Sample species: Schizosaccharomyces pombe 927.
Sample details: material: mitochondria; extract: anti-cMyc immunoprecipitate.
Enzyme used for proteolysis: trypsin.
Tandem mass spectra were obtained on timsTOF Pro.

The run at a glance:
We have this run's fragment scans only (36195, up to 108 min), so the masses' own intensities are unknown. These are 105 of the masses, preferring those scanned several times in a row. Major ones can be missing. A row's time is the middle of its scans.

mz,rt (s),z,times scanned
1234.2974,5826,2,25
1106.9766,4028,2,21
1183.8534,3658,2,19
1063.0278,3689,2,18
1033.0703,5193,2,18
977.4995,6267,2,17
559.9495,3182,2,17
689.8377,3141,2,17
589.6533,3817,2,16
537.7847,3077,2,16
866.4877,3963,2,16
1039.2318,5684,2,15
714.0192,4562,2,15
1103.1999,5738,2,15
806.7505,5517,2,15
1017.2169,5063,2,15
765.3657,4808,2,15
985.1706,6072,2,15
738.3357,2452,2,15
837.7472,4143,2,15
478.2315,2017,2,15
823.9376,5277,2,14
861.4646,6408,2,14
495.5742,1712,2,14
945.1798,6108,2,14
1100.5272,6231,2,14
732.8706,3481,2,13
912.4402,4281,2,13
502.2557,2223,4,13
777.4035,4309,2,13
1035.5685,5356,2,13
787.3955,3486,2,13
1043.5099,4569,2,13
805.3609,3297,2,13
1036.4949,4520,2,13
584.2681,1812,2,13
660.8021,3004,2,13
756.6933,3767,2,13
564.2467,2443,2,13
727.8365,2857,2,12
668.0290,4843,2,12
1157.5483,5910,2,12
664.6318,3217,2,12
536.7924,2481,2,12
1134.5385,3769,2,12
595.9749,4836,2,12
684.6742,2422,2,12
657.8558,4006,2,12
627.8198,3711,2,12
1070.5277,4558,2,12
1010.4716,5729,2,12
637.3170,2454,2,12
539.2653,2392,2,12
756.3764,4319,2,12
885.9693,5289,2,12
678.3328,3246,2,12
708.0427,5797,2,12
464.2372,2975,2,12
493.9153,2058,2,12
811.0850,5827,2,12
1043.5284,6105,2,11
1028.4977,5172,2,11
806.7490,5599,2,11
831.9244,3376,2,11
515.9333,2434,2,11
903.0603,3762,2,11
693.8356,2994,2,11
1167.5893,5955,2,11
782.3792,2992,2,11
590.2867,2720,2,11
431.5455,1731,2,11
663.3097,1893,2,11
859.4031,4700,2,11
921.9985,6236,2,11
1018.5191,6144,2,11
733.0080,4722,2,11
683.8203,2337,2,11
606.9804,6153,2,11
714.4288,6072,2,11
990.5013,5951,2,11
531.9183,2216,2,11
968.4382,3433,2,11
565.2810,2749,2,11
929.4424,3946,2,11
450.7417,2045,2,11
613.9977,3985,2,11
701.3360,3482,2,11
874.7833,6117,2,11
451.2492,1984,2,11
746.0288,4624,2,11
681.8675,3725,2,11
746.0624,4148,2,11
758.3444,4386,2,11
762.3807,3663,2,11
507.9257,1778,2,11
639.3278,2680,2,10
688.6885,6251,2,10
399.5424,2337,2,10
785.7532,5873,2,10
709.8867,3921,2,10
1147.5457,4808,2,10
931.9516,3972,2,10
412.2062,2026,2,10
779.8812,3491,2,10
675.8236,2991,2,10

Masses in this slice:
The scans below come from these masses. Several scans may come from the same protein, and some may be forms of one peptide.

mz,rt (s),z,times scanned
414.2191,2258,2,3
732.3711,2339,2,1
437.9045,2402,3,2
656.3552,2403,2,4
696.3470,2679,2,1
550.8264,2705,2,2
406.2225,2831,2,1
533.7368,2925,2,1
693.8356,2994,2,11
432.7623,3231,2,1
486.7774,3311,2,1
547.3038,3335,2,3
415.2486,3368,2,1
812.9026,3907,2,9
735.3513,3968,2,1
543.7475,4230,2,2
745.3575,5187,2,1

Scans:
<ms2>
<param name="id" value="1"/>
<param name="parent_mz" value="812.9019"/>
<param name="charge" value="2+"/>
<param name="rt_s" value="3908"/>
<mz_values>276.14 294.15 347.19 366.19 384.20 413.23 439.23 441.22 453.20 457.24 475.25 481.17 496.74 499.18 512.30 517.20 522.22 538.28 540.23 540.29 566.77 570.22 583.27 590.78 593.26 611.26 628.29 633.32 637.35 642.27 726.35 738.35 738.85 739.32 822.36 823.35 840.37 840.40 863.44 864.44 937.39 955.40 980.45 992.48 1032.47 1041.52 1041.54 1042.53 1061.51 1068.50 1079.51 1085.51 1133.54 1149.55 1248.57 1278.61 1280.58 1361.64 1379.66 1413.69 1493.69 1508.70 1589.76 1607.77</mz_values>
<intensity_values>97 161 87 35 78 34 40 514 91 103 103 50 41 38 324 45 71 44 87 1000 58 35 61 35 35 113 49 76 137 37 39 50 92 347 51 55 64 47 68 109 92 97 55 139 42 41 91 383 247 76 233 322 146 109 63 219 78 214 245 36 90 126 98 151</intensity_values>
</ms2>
Labelled peaks:
347.19,y3
475.25,y4
633.32,y6
1085.51,y10
294.15,b3
441.22,b4
540.29,b5
637.35,b6
863.44,b8
992.48,b9
496.74,b9 2+
1079.51,b10
1278.61,b12
1379.66,b13
1493.69,b14
457.24,y4-H2O
1068.50,y10-NH3
726.35,y13-NH3 2+
276.14,b3-H2O
1061.51,b10-H2O
566.77,b11-H2O 2+
1361.64,b13-H2O
738.35,b14-H2O 2+
738.85,b14-NH3 2+
512.30,a5
384.20,int VHF
453.20,int PPEE
540.23,int PPEES
611.26,int PPEESA
642.27,int PEESAQ
Proposed peptides:
1. GVHFVPPEESAQTNI (99%)
Protein: CBP3-like protein (cbp3, Q9USK6)

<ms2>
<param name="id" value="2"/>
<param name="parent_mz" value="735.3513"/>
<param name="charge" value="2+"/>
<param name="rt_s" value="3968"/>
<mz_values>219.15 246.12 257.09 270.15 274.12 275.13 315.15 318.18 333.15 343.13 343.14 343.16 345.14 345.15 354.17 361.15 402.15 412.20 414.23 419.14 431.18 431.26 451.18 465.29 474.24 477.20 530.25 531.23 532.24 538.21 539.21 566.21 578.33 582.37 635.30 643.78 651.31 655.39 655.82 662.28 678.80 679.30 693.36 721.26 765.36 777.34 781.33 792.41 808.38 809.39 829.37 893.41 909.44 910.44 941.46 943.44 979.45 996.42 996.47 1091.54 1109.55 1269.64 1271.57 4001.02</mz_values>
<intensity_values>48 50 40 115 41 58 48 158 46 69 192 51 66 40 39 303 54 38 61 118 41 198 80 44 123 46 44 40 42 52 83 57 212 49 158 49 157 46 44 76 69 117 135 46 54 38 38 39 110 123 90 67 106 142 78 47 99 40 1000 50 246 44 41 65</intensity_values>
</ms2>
Labelled peaks:
318.18,y3
431.26,y4
578.33,y5
693.36,y6
808.38,y7
909.44,y8
996.47,y9
1109.55,y10
635.30,y11 2+
678.80,y12 2+
361.15,b3
474.24,b4
777.34,b7
414.23,y4-NH3
979.45,y9-NH3
1091.54,y10-H2O
343.14,b3-H2O
333.15,a3
274.12,int C[Carbamidomethyl]L
419.14,int STDD
Proposed peptides:
1. LSC[Carbamidomethyl]LSTDDFINGK (99%)
Protein: CBP3-like protein (cbp3, Q9USK6)

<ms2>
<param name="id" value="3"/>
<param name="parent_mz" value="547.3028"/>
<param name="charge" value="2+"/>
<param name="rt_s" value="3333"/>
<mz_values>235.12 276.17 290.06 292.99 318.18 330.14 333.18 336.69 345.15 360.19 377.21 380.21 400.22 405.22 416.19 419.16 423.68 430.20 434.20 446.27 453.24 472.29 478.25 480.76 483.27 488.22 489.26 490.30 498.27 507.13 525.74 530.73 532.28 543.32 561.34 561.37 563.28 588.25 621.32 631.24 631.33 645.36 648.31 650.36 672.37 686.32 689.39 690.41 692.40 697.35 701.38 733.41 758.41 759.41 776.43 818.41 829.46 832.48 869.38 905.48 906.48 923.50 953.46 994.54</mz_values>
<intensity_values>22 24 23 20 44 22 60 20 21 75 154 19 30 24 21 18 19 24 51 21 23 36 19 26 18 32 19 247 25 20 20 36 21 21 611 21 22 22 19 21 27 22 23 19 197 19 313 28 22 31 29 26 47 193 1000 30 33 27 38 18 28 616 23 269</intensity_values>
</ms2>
Labelled peaks:
276.17,y2
377.21,y3
490.30,y4
561.34,y5
689.39,y6
776.43,y7
923.50,y8
994.54,y9
318.18,b3
405.22,b4
360.19,y3-NH3
472.29,y4-H2O
543.32,y5-H2O
672.37,y6-NH3
336.69,y6-NH3 2+
758.41,y7-H2O
759.41,y7-NH3
905.48,y8-H2O
906.48,y8-NH3
453.24,y8-H2O 2+
489.26,y9-NH3 2+
400.22,int SQAL
434.20,int AFSQ
Proposed peptides:
1. VAFSQALTTR (99%)
Protein: CBP3-like protein (cbp3, Q9USK6)

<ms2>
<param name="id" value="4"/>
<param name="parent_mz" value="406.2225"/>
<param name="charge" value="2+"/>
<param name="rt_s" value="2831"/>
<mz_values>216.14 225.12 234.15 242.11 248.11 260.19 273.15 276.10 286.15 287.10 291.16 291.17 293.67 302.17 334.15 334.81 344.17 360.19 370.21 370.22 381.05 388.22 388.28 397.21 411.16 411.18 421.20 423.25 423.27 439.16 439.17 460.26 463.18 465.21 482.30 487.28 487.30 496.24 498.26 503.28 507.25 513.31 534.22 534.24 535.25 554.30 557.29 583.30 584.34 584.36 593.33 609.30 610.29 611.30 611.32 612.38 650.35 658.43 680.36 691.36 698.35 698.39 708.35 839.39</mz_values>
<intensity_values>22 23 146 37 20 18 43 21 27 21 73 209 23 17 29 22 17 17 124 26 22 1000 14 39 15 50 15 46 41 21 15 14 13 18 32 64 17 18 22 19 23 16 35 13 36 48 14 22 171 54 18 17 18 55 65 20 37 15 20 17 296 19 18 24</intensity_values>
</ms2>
Labelled peaks:
260.19,y2
423.25,y3
554.30,y4
611.32,y5
698.35,y6
534.24,b5-H2O
Proposed peptides:
1. ISGMYLK (90%)
Protein: CBP3-like protein (cbp3, Q9USK6)

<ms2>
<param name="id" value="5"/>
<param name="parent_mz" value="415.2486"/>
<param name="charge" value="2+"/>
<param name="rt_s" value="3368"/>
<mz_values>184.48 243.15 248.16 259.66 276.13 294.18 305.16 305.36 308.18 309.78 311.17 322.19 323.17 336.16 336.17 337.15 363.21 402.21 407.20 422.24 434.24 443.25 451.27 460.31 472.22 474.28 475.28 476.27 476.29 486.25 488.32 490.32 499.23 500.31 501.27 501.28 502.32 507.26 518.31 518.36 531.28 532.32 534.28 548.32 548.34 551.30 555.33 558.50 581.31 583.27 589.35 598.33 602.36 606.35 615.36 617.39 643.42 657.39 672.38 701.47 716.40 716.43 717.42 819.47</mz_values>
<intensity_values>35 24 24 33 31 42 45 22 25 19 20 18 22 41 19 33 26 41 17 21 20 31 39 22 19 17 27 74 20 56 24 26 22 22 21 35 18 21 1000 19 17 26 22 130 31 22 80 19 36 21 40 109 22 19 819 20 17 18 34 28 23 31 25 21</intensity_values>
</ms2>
Labelled peaks:
322.19,y2
518.31,y4
259.66,y4 2+
615.36,y5
308.18,y5 2+
716.40,y6
305.16,y2-NH3
501.28,y4-NH3
598.33,y5-NH3
294.18,b3-H2O
Proposed peptides:
1. ITPPVFR (95%)
Protein: Large ribosomal subunit protein mL58 (mrpl20, O94723)

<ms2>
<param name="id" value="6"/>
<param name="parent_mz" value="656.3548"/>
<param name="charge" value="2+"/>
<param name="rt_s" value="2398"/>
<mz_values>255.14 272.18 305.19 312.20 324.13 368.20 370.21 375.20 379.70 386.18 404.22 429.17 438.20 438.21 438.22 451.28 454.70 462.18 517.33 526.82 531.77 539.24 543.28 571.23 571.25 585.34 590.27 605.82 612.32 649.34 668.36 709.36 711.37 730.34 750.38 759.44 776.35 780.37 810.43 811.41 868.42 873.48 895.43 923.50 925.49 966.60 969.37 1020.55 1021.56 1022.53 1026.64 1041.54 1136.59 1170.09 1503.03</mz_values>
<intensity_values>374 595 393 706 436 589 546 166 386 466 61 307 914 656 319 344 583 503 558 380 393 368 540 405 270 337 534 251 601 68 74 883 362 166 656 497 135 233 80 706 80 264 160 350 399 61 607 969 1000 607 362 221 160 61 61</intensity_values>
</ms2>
Labelled peaks:
272.18,y2
612.32,y5
709.36,y6
810.43,y7
923.50,y8
1020.55,y9
255.14,y2-NH3
585.34,b5-H2O
1022.53,b9-H2O
312.20,int PLT
1021.56,y9 M+1
Proposed peptides:
1. YKPLTPPQDPR (99%)
Protein: CBP3-like protein (cbp3, Q9USK6)

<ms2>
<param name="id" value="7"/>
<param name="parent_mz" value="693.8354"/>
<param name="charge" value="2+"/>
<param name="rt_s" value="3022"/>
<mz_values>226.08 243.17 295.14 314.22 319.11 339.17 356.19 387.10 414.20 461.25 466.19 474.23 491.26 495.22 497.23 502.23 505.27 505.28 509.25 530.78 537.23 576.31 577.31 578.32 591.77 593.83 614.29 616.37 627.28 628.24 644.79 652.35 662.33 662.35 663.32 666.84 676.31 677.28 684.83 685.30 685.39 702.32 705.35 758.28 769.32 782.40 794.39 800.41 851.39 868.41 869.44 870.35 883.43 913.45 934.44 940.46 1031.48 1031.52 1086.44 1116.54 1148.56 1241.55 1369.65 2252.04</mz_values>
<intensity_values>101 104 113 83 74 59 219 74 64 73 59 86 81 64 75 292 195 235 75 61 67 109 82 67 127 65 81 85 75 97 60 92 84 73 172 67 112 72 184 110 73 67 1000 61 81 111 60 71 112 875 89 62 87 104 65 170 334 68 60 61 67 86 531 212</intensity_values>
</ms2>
Labelled peaks:
505.27,y5
576.31,y6
705.35,y7
868.41,y8
1031.48,y9
356.19,b3
851.39,y8-NH3
226.08,b2-NH3
339.17,b3-NH3
502.23,b4-NH3
684.83,parent-H2O 2+
Proposed peptides:
1. QNLYYEATGTAR (90%)
Protein: CBP3-like protein (cbp3, Q9USK6)

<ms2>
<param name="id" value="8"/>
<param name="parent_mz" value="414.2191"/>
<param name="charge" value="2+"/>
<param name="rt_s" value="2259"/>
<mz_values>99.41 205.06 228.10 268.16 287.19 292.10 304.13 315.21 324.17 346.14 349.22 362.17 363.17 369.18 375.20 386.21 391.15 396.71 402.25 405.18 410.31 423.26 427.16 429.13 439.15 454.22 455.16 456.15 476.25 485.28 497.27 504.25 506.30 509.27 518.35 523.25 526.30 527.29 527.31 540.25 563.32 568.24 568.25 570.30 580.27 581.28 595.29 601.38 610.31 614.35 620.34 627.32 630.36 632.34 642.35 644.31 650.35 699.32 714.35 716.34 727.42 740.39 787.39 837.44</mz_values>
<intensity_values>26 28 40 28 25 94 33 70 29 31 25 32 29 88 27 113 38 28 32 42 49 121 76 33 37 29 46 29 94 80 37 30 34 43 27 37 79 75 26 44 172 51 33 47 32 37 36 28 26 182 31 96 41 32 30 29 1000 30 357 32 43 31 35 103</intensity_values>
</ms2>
Relative to scan 4, this peptide measures about 15.99 Da heavier. The peaks in common include scan 4's y3. Moved by the same mass: scan 4's y4 to 570.30, y5 to 627.32, y6 to 714.35.
Labelled peaks:
423.26,y3
570.30,y4
627.32,y5
714.35,y6
405.18,b4
568.24,b5
506.30,y4-CH4SO
563.32,y5-CH4SO
650.35,y6-CH4SO
540.25,a5
Proposed peptides:
1. ISGM[Oxidation]YLK (99%)
Protein: CBP3-like protein (cbp3, Q9USK6)

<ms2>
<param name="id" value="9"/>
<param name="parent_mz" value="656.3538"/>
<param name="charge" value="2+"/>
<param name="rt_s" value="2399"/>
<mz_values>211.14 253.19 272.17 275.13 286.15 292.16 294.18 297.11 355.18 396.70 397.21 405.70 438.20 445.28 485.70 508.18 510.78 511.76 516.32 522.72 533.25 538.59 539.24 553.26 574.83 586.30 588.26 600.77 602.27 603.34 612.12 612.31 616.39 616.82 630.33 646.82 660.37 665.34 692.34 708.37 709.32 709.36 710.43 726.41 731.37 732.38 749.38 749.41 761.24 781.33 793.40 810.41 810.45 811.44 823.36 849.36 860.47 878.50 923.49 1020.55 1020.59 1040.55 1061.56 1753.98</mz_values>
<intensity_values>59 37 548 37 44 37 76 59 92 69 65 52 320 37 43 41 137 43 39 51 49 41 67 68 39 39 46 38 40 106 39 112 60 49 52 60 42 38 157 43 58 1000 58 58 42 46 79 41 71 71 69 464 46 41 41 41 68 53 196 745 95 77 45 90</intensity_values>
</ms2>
The same precursor as scan 6 and at about the same time. The peaks in common include scan 6's y2, y5, y6, y7, y8 and y9.
Labelled peaks:
272.17,y2
612.31,y5
709.36,y6
355.18,y6 2+
810.41,y7
923.49,y8
1020.55,y9
510.78,y9 2+
574.83,y10 2+
1040.55,b9
692.34,y6-NH3
396.70,y7-H2O 2+
275.13,b2-NH3
511.76,b9-H2O 2+
211.14,int PL
438.20,int PPQD
Proposed peptides:
1. YKPLTPPQDPR (99%)
Protein: CBP3-like protein (cbp3, Q9USK6)

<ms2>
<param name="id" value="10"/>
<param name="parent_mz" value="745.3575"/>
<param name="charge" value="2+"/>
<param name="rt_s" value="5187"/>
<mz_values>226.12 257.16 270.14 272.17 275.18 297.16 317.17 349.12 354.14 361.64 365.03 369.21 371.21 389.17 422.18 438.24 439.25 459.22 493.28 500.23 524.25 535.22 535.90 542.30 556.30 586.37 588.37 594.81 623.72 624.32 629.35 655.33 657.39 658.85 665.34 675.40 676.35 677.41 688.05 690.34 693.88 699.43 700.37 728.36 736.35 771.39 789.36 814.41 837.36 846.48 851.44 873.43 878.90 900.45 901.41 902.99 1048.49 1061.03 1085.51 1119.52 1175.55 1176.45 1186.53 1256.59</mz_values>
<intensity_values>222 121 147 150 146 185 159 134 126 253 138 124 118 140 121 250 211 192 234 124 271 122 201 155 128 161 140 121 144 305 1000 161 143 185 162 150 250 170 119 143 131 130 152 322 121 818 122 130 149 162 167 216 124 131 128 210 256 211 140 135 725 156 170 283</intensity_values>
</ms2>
Labelled peaks:
275.18,y2
438.24,y3
624.32,y4
771.39,y5
524.25,y7 2+
1175.55,y9
297.16,b3-H2O
736.35,parent-H2O 2+
Proposed peptides:
1. NSLGAFEFWYQK (99%)
Protein: CBP3-like protein (cbp3, Q9USK6)

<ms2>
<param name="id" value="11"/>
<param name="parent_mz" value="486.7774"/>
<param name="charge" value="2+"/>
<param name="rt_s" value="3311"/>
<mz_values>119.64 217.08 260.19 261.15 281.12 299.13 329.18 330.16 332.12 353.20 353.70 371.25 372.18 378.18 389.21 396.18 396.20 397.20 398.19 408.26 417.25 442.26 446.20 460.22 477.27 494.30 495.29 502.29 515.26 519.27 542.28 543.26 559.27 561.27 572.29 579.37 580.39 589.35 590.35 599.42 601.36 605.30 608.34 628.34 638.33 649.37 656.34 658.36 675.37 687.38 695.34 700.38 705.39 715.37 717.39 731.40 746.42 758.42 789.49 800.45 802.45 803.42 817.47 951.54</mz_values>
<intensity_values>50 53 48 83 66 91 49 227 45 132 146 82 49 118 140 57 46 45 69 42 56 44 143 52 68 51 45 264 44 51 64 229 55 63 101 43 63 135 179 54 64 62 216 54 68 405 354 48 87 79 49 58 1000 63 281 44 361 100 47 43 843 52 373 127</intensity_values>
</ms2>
Labelled peaks:
260.19,y2
494.30,y4
608.34,y5
705.39,y6
353.20,y6 2+
802.45,y7
477.27,y4-NH3
687.38,y6-H2O
695.34,b7-H2O
446.20,int PNSF
543.26,int PPNSF
656.34,int PPNSFL
Proposed peptides:
1. VAPPNSFLK (75%)
Protein: CBP3-like protein (cbp3, Q9USK6), if the peptide is right

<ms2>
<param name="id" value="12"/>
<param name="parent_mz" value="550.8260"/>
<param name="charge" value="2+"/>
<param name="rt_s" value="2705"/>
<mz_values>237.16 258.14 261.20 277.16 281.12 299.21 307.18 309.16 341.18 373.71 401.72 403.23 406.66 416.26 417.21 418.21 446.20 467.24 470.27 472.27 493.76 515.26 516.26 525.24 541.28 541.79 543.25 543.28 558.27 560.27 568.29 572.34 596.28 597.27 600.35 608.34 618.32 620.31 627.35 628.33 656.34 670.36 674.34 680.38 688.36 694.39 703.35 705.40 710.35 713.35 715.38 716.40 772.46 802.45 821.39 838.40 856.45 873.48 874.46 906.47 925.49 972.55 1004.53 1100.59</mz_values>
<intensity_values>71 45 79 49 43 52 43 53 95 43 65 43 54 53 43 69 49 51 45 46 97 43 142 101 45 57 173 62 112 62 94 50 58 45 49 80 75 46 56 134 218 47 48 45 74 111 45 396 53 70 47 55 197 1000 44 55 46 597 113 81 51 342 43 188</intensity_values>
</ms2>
Labelled peaks:
608.34,y5
705.40,y6
802.45,y7
401.72,y7 2+
873.48,y8
972.55,y9
299.21,b3
694.39,b7
688.36,y6-NH3
856.45,y8-NH3
309.16,int PPN
543.25,int PPNSF
656.34,int PPNSFL
Proposed peptides:
1. KVAPPNSFLK (99%)
Protein: CBP3-like protein (cbp3, Q9USK6)

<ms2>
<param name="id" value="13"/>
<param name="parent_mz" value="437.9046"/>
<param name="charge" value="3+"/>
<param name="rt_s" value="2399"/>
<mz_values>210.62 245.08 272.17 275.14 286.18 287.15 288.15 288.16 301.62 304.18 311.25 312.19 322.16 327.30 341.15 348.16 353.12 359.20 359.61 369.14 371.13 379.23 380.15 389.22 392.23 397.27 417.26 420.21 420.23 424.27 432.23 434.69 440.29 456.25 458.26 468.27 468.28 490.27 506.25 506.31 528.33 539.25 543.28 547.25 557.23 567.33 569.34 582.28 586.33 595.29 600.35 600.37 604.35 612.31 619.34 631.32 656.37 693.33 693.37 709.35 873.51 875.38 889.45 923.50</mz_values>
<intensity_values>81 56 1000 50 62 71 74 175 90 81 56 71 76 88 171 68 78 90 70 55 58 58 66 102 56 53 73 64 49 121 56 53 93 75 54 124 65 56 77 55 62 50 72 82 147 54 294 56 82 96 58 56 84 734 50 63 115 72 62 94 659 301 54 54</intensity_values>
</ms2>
The same neutral mass as scan 9, at another charge and at about the same time. Shared peaks include that scan's y2, y5 and y8.
Labelled peaks:
272.17,y2
612.31,y5
923.50,y8
389.22,b3
595.29,y5-NH3
586.33,b5-NH3
432.23,parent-NH3 3+
312.19,int PLT
341.15,int PQD
440.29,int KPLT
Proposed peptides:
1. YKPLTPPQDPR (90%)
Protein: CBP3-like protein (cbp3, Q9USK6)

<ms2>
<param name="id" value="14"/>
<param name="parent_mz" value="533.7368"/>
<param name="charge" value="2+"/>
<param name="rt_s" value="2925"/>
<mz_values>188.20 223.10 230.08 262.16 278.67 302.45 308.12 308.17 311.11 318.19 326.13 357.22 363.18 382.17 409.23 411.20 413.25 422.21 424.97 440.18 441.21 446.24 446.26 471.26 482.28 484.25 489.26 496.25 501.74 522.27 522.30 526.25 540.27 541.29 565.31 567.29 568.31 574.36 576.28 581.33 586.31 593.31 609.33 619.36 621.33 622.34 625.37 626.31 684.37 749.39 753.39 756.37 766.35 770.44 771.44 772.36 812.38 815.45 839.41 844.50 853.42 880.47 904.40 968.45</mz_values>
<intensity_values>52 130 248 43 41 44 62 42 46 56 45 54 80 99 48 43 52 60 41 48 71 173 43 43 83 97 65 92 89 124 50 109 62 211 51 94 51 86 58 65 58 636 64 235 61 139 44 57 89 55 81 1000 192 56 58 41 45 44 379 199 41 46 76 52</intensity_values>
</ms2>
Labelled peaks:
446.24,y4
593.31,y5
756.37,y6
311.11,b2
576.28,y5-NH3
839.41,y7-CH4SO
440.18,int YFE
Proposed peptides:
1. YM[Oxidation]YFEAAR (90%)
Protein: CBP3-like protein (cbp3, Q9USK6)

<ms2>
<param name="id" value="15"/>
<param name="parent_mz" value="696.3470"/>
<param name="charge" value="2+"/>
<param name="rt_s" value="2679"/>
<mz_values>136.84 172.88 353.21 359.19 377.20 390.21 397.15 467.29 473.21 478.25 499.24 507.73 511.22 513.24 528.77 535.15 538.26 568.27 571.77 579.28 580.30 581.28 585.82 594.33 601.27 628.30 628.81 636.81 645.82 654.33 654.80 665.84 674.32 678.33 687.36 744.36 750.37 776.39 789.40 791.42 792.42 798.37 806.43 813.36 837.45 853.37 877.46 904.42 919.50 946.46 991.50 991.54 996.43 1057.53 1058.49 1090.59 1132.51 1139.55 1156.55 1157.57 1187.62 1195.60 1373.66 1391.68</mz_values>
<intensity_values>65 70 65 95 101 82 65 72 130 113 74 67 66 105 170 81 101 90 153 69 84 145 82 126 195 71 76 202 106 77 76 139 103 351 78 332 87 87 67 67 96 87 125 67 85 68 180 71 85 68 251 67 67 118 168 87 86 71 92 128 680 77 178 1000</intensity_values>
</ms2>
Labelled peaks:
678.33,y6
791.42,y7
528.77,y9 2+
473.21,b4
601.27,b5
1132.51,b10
1391.68,parent
Proposed peptides:
1. FSTHQLSSEDIK (90%)
Protein: Large ribosomal subunit protein mL58 (mrpl20, O94723)

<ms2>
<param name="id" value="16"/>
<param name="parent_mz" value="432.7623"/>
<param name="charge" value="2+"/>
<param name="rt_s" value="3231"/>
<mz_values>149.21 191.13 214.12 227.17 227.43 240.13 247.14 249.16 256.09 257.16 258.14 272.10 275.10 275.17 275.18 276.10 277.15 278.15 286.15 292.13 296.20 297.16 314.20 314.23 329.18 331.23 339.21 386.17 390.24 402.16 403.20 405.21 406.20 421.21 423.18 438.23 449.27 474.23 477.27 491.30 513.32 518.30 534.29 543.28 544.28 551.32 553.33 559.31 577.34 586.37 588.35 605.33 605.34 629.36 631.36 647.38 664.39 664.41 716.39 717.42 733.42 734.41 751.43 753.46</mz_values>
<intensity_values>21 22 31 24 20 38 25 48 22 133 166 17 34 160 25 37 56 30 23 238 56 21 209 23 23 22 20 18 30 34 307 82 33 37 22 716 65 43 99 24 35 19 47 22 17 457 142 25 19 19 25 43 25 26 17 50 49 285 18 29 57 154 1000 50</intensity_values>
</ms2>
Labelled peaks:
275.17,y2
438.23,y3
551.32,y4
664.41,y5
751.43,y6
314.20,b3
257.16,y2-H2O
258.14,y2-NH3
421.21,y3-NH3
534.29,y4-NH3
647.38,y5-NH3
733.42,y6-H2O
734.41,y6-NH3
296.20,b3-H2O
277.15,int IY
292.13,int YQ
390.24,int LIY
405.21,int IYQ
477.27,int SLIY
518.30,int LIYQ
Proposed peptides:
1. ISLIYQK (99%)
Protein: CBP3-like protein (cbp3, Q9USK6)

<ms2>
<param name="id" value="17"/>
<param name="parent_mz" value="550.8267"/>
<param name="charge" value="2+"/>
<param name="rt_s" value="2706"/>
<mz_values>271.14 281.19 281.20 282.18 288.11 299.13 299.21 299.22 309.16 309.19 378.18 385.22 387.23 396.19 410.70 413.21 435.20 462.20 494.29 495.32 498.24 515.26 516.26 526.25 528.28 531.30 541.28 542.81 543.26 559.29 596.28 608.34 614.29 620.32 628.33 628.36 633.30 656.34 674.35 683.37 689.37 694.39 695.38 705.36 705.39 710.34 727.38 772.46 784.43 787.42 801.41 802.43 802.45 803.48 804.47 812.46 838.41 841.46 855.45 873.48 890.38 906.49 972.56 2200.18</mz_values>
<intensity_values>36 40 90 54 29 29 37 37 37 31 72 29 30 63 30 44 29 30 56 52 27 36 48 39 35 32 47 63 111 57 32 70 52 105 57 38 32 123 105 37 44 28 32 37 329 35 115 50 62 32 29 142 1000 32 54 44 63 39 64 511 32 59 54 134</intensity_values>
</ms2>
The same precursor as scan 12 and at about the same time. Recurring here: scan 12's b3, b7, y5, y6, y7, y8 and y9.
Labelled peaks:
494.29,y4
608.34,y5
705.39,y6
802.45,y7
873.48,y8
972.56,y9
299.21,b3
694.39,b7
841.46,b8
784.43,y7-H2O
281.20,b3-H2O
282.18,b3-NH3
299.13,int PNS
543.26,int PPNSF
559.29,int PNSFL
656.34,int PPNSFL
Proposed peptides:
1. KVAPPNSFLK (99%)
Protein: CBP3-like protein (cbp3, Q9USK6)

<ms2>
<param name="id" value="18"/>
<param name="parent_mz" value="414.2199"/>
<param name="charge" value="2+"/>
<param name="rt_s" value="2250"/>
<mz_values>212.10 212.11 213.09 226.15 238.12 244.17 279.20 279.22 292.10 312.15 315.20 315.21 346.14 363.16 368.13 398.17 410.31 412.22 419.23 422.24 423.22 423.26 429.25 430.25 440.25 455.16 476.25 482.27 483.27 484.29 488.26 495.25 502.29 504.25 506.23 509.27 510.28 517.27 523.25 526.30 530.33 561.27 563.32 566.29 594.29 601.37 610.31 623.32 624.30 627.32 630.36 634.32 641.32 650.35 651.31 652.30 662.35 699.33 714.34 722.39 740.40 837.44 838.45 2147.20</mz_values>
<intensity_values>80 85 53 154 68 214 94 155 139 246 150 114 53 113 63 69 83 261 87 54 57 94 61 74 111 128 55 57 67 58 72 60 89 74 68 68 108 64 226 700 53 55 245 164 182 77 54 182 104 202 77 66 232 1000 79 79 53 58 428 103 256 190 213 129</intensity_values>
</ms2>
The same precursor as scan 8 and at about the same time. Recurring here: scan 8's y3, y5 and y6.
Labelled peaks:
423.26,y3
627.32,y5
714.34,y6
563.32,y5-CH4SO
650.35,y6-CH4SO
Proposed peptides:
1. ISGM[Oxidation]YLK (90%)
Protein: CBP3-like protein (cbp3, Q9USK6)

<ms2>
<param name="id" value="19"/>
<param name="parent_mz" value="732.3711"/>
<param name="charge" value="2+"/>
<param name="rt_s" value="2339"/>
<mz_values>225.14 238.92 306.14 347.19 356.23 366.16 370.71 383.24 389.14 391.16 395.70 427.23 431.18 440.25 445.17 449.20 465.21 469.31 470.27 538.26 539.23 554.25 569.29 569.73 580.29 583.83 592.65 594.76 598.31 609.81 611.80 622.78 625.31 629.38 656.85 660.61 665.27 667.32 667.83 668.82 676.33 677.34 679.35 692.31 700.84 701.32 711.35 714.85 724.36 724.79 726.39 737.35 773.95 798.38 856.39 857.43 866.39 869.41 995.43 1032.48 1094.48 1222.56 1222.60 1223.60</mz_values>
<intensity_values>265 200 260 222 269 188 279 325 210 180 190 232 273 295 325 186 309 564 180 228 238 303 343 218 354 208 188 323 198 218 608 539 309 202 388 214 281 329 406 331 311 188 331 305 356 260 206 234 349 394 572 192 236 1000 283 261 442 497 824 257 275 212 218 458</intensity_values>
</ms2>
Labelled peaks:
347.19,y3
737.35,y6
866.39,y7
995.43,y8
1094.48,y9
1222.60,y10
611.80,y10 2+
469.31,b4
667.32,y11-NH3 2+
667.83,y11-NH3 2+ M+1
Proposed peptides:
1. IQKVEENFEAEK (99%)
Protein: Large ribosomal subunit protein mL58 (mrpl20, O94723)
Another precursor seems to contribute: AETEYASSYANTR [z=2] - b4 431.18, b6 665.27, y7 798.38, y8 869.41

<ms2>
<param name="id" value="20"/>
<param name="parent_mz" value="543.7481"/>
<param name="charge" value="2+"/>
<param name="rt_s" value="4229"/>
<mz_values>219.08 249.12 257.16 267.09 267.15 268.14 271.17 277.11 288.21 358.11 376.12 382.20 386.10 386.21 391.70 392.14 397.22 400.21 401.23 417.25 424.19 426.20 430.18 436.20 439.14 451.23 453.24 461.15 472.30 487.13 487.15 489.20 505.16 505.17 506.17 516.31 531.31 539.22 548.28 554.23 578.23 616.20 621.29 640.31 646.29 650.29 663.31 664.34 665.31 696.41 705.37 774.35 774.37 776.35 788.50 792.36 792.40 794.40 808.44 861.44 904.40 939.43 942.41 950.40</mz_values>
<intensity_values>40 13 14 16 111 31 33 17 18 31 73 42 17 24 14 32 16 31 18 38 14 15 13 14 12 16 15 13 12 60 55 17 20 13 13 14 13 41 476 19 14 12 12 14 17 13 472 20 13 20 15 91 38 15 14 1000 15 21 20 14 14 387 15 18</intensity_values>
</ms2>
Labelled peaks:
288.21,y2
417.25,y3
548.28,y4
663.31,y5
792.36,y6
939.43,y7
424.19,b3
539.22,b4
271.17,y2-NH3
400.21,y3-NH3
646.29,y5-NH3
774.35,y6-H2O
267.15,a2
358.11,int EDM-H2O
376.12,int EDM
392.14,int FED
489.20,int DMEL
Proposed peptides:
1. FFEDMELR (99%)
Protein: CBP3-like protein (cbp3, Q9USK6)

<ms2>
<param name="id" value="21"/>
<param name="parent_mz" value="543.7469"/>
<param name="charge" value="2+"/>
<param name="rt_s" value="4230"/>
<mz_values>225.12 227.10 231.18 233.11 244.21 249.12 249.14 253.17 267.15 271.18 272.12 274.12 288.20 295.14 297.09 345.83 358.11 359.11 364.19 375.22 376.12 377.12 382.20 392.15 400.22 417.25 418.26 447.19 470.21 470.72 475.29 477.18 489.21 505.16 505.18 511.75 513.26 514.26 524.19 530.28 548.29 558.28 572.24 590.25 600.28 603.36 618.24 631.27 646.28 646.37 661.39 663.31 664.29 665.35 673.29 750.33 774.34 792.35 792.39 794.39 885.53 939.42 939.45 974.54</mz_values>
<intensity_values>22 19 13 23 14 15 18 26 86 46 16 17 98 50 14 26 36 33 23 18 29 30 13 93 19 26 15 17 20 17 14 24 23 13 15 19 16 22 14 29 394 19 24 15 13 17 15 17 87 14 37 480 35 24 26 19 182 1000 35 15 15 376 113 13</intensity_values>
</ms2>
Same precursor as scan 20 and at about the same time. The peaks in common include scan 20's y2, y3, y4, y5, y6 and y7.
Labelled peaks:
288.20,y2
417.25,y3
548.29,y4
663.31,y5
792.35,y6
939.42,y7
470.21,y7 2+
295.14,b2
271.18,y2-NH3
400.22,y3-NH3
530.28,y4-H2O
646.28,y5-NH3
774.34,y6-H2O
267.15,a2
376.12,int EDM
392.15,int FED
505.16,int EDME
Proposed peptides:
1. FFEDMELR (99%)
Protein: CBP3-like protein (cbp3, Q9USK6)

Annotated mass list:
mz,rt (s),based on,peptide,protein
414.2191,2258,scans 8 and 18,ISGM[Oxidation]YLK,cbp3
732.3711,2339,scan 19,IQKVEENFEAEK,mrpl20
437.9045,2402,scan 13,YKPLTPPQDPR,cbp3
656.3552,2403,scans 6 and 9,YKPLTPPQDPR,cbp3
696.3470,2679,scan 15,FSTHQLSSEDIK,mrpl20
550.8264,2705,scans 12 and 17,KVAPPNSFLK,cbp3
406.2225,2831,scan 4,ISGMYLK,cbp3
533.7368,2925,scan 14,YM[Oxidation]YFEAAR,cbp3
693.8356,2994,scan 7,QNLYYEATGTAR,cbp3
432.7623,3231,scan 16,ISLIYQK,cbp3
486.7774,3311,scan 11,VAPPNSFLK (uncertain),"cbp3, if the peptide is right"
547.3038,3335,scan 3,VAFSQALTTR,cbp3
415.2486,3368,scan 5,ITPPVFR,mrpl20
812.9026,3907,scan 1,GVHFVPPEESAQTNI,cbp3
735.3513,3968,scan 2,LSC[Carbamidomethyl]LSTDDFINGK,cbp3
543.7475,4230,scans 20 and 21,FFEDMELR,cbp3
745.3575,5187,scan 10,NSLGAFEFWYQK,cbp3

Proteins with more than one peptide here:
- Scans 1, 2, 3, 4, 6, 7, 8, 9, 10, 12, 13, 14, 16, 17, 18, 20 and 21: 11 peptides of CBP3-like protein (cbp3, Q9USK6). These scans cover residues 58-78, 80-86, 92-111, 118-129, 163-180, 192-198 and 256-283 of its 283 residues. Scan 11 may belong here too.
- Scans 5, 15 and 19: 3 peptides of Large ribosomal subunit protein mL58 (mrpl20, O94723). These scans cover residues 64-70, 106-117 and 157-168 of its 197 residues.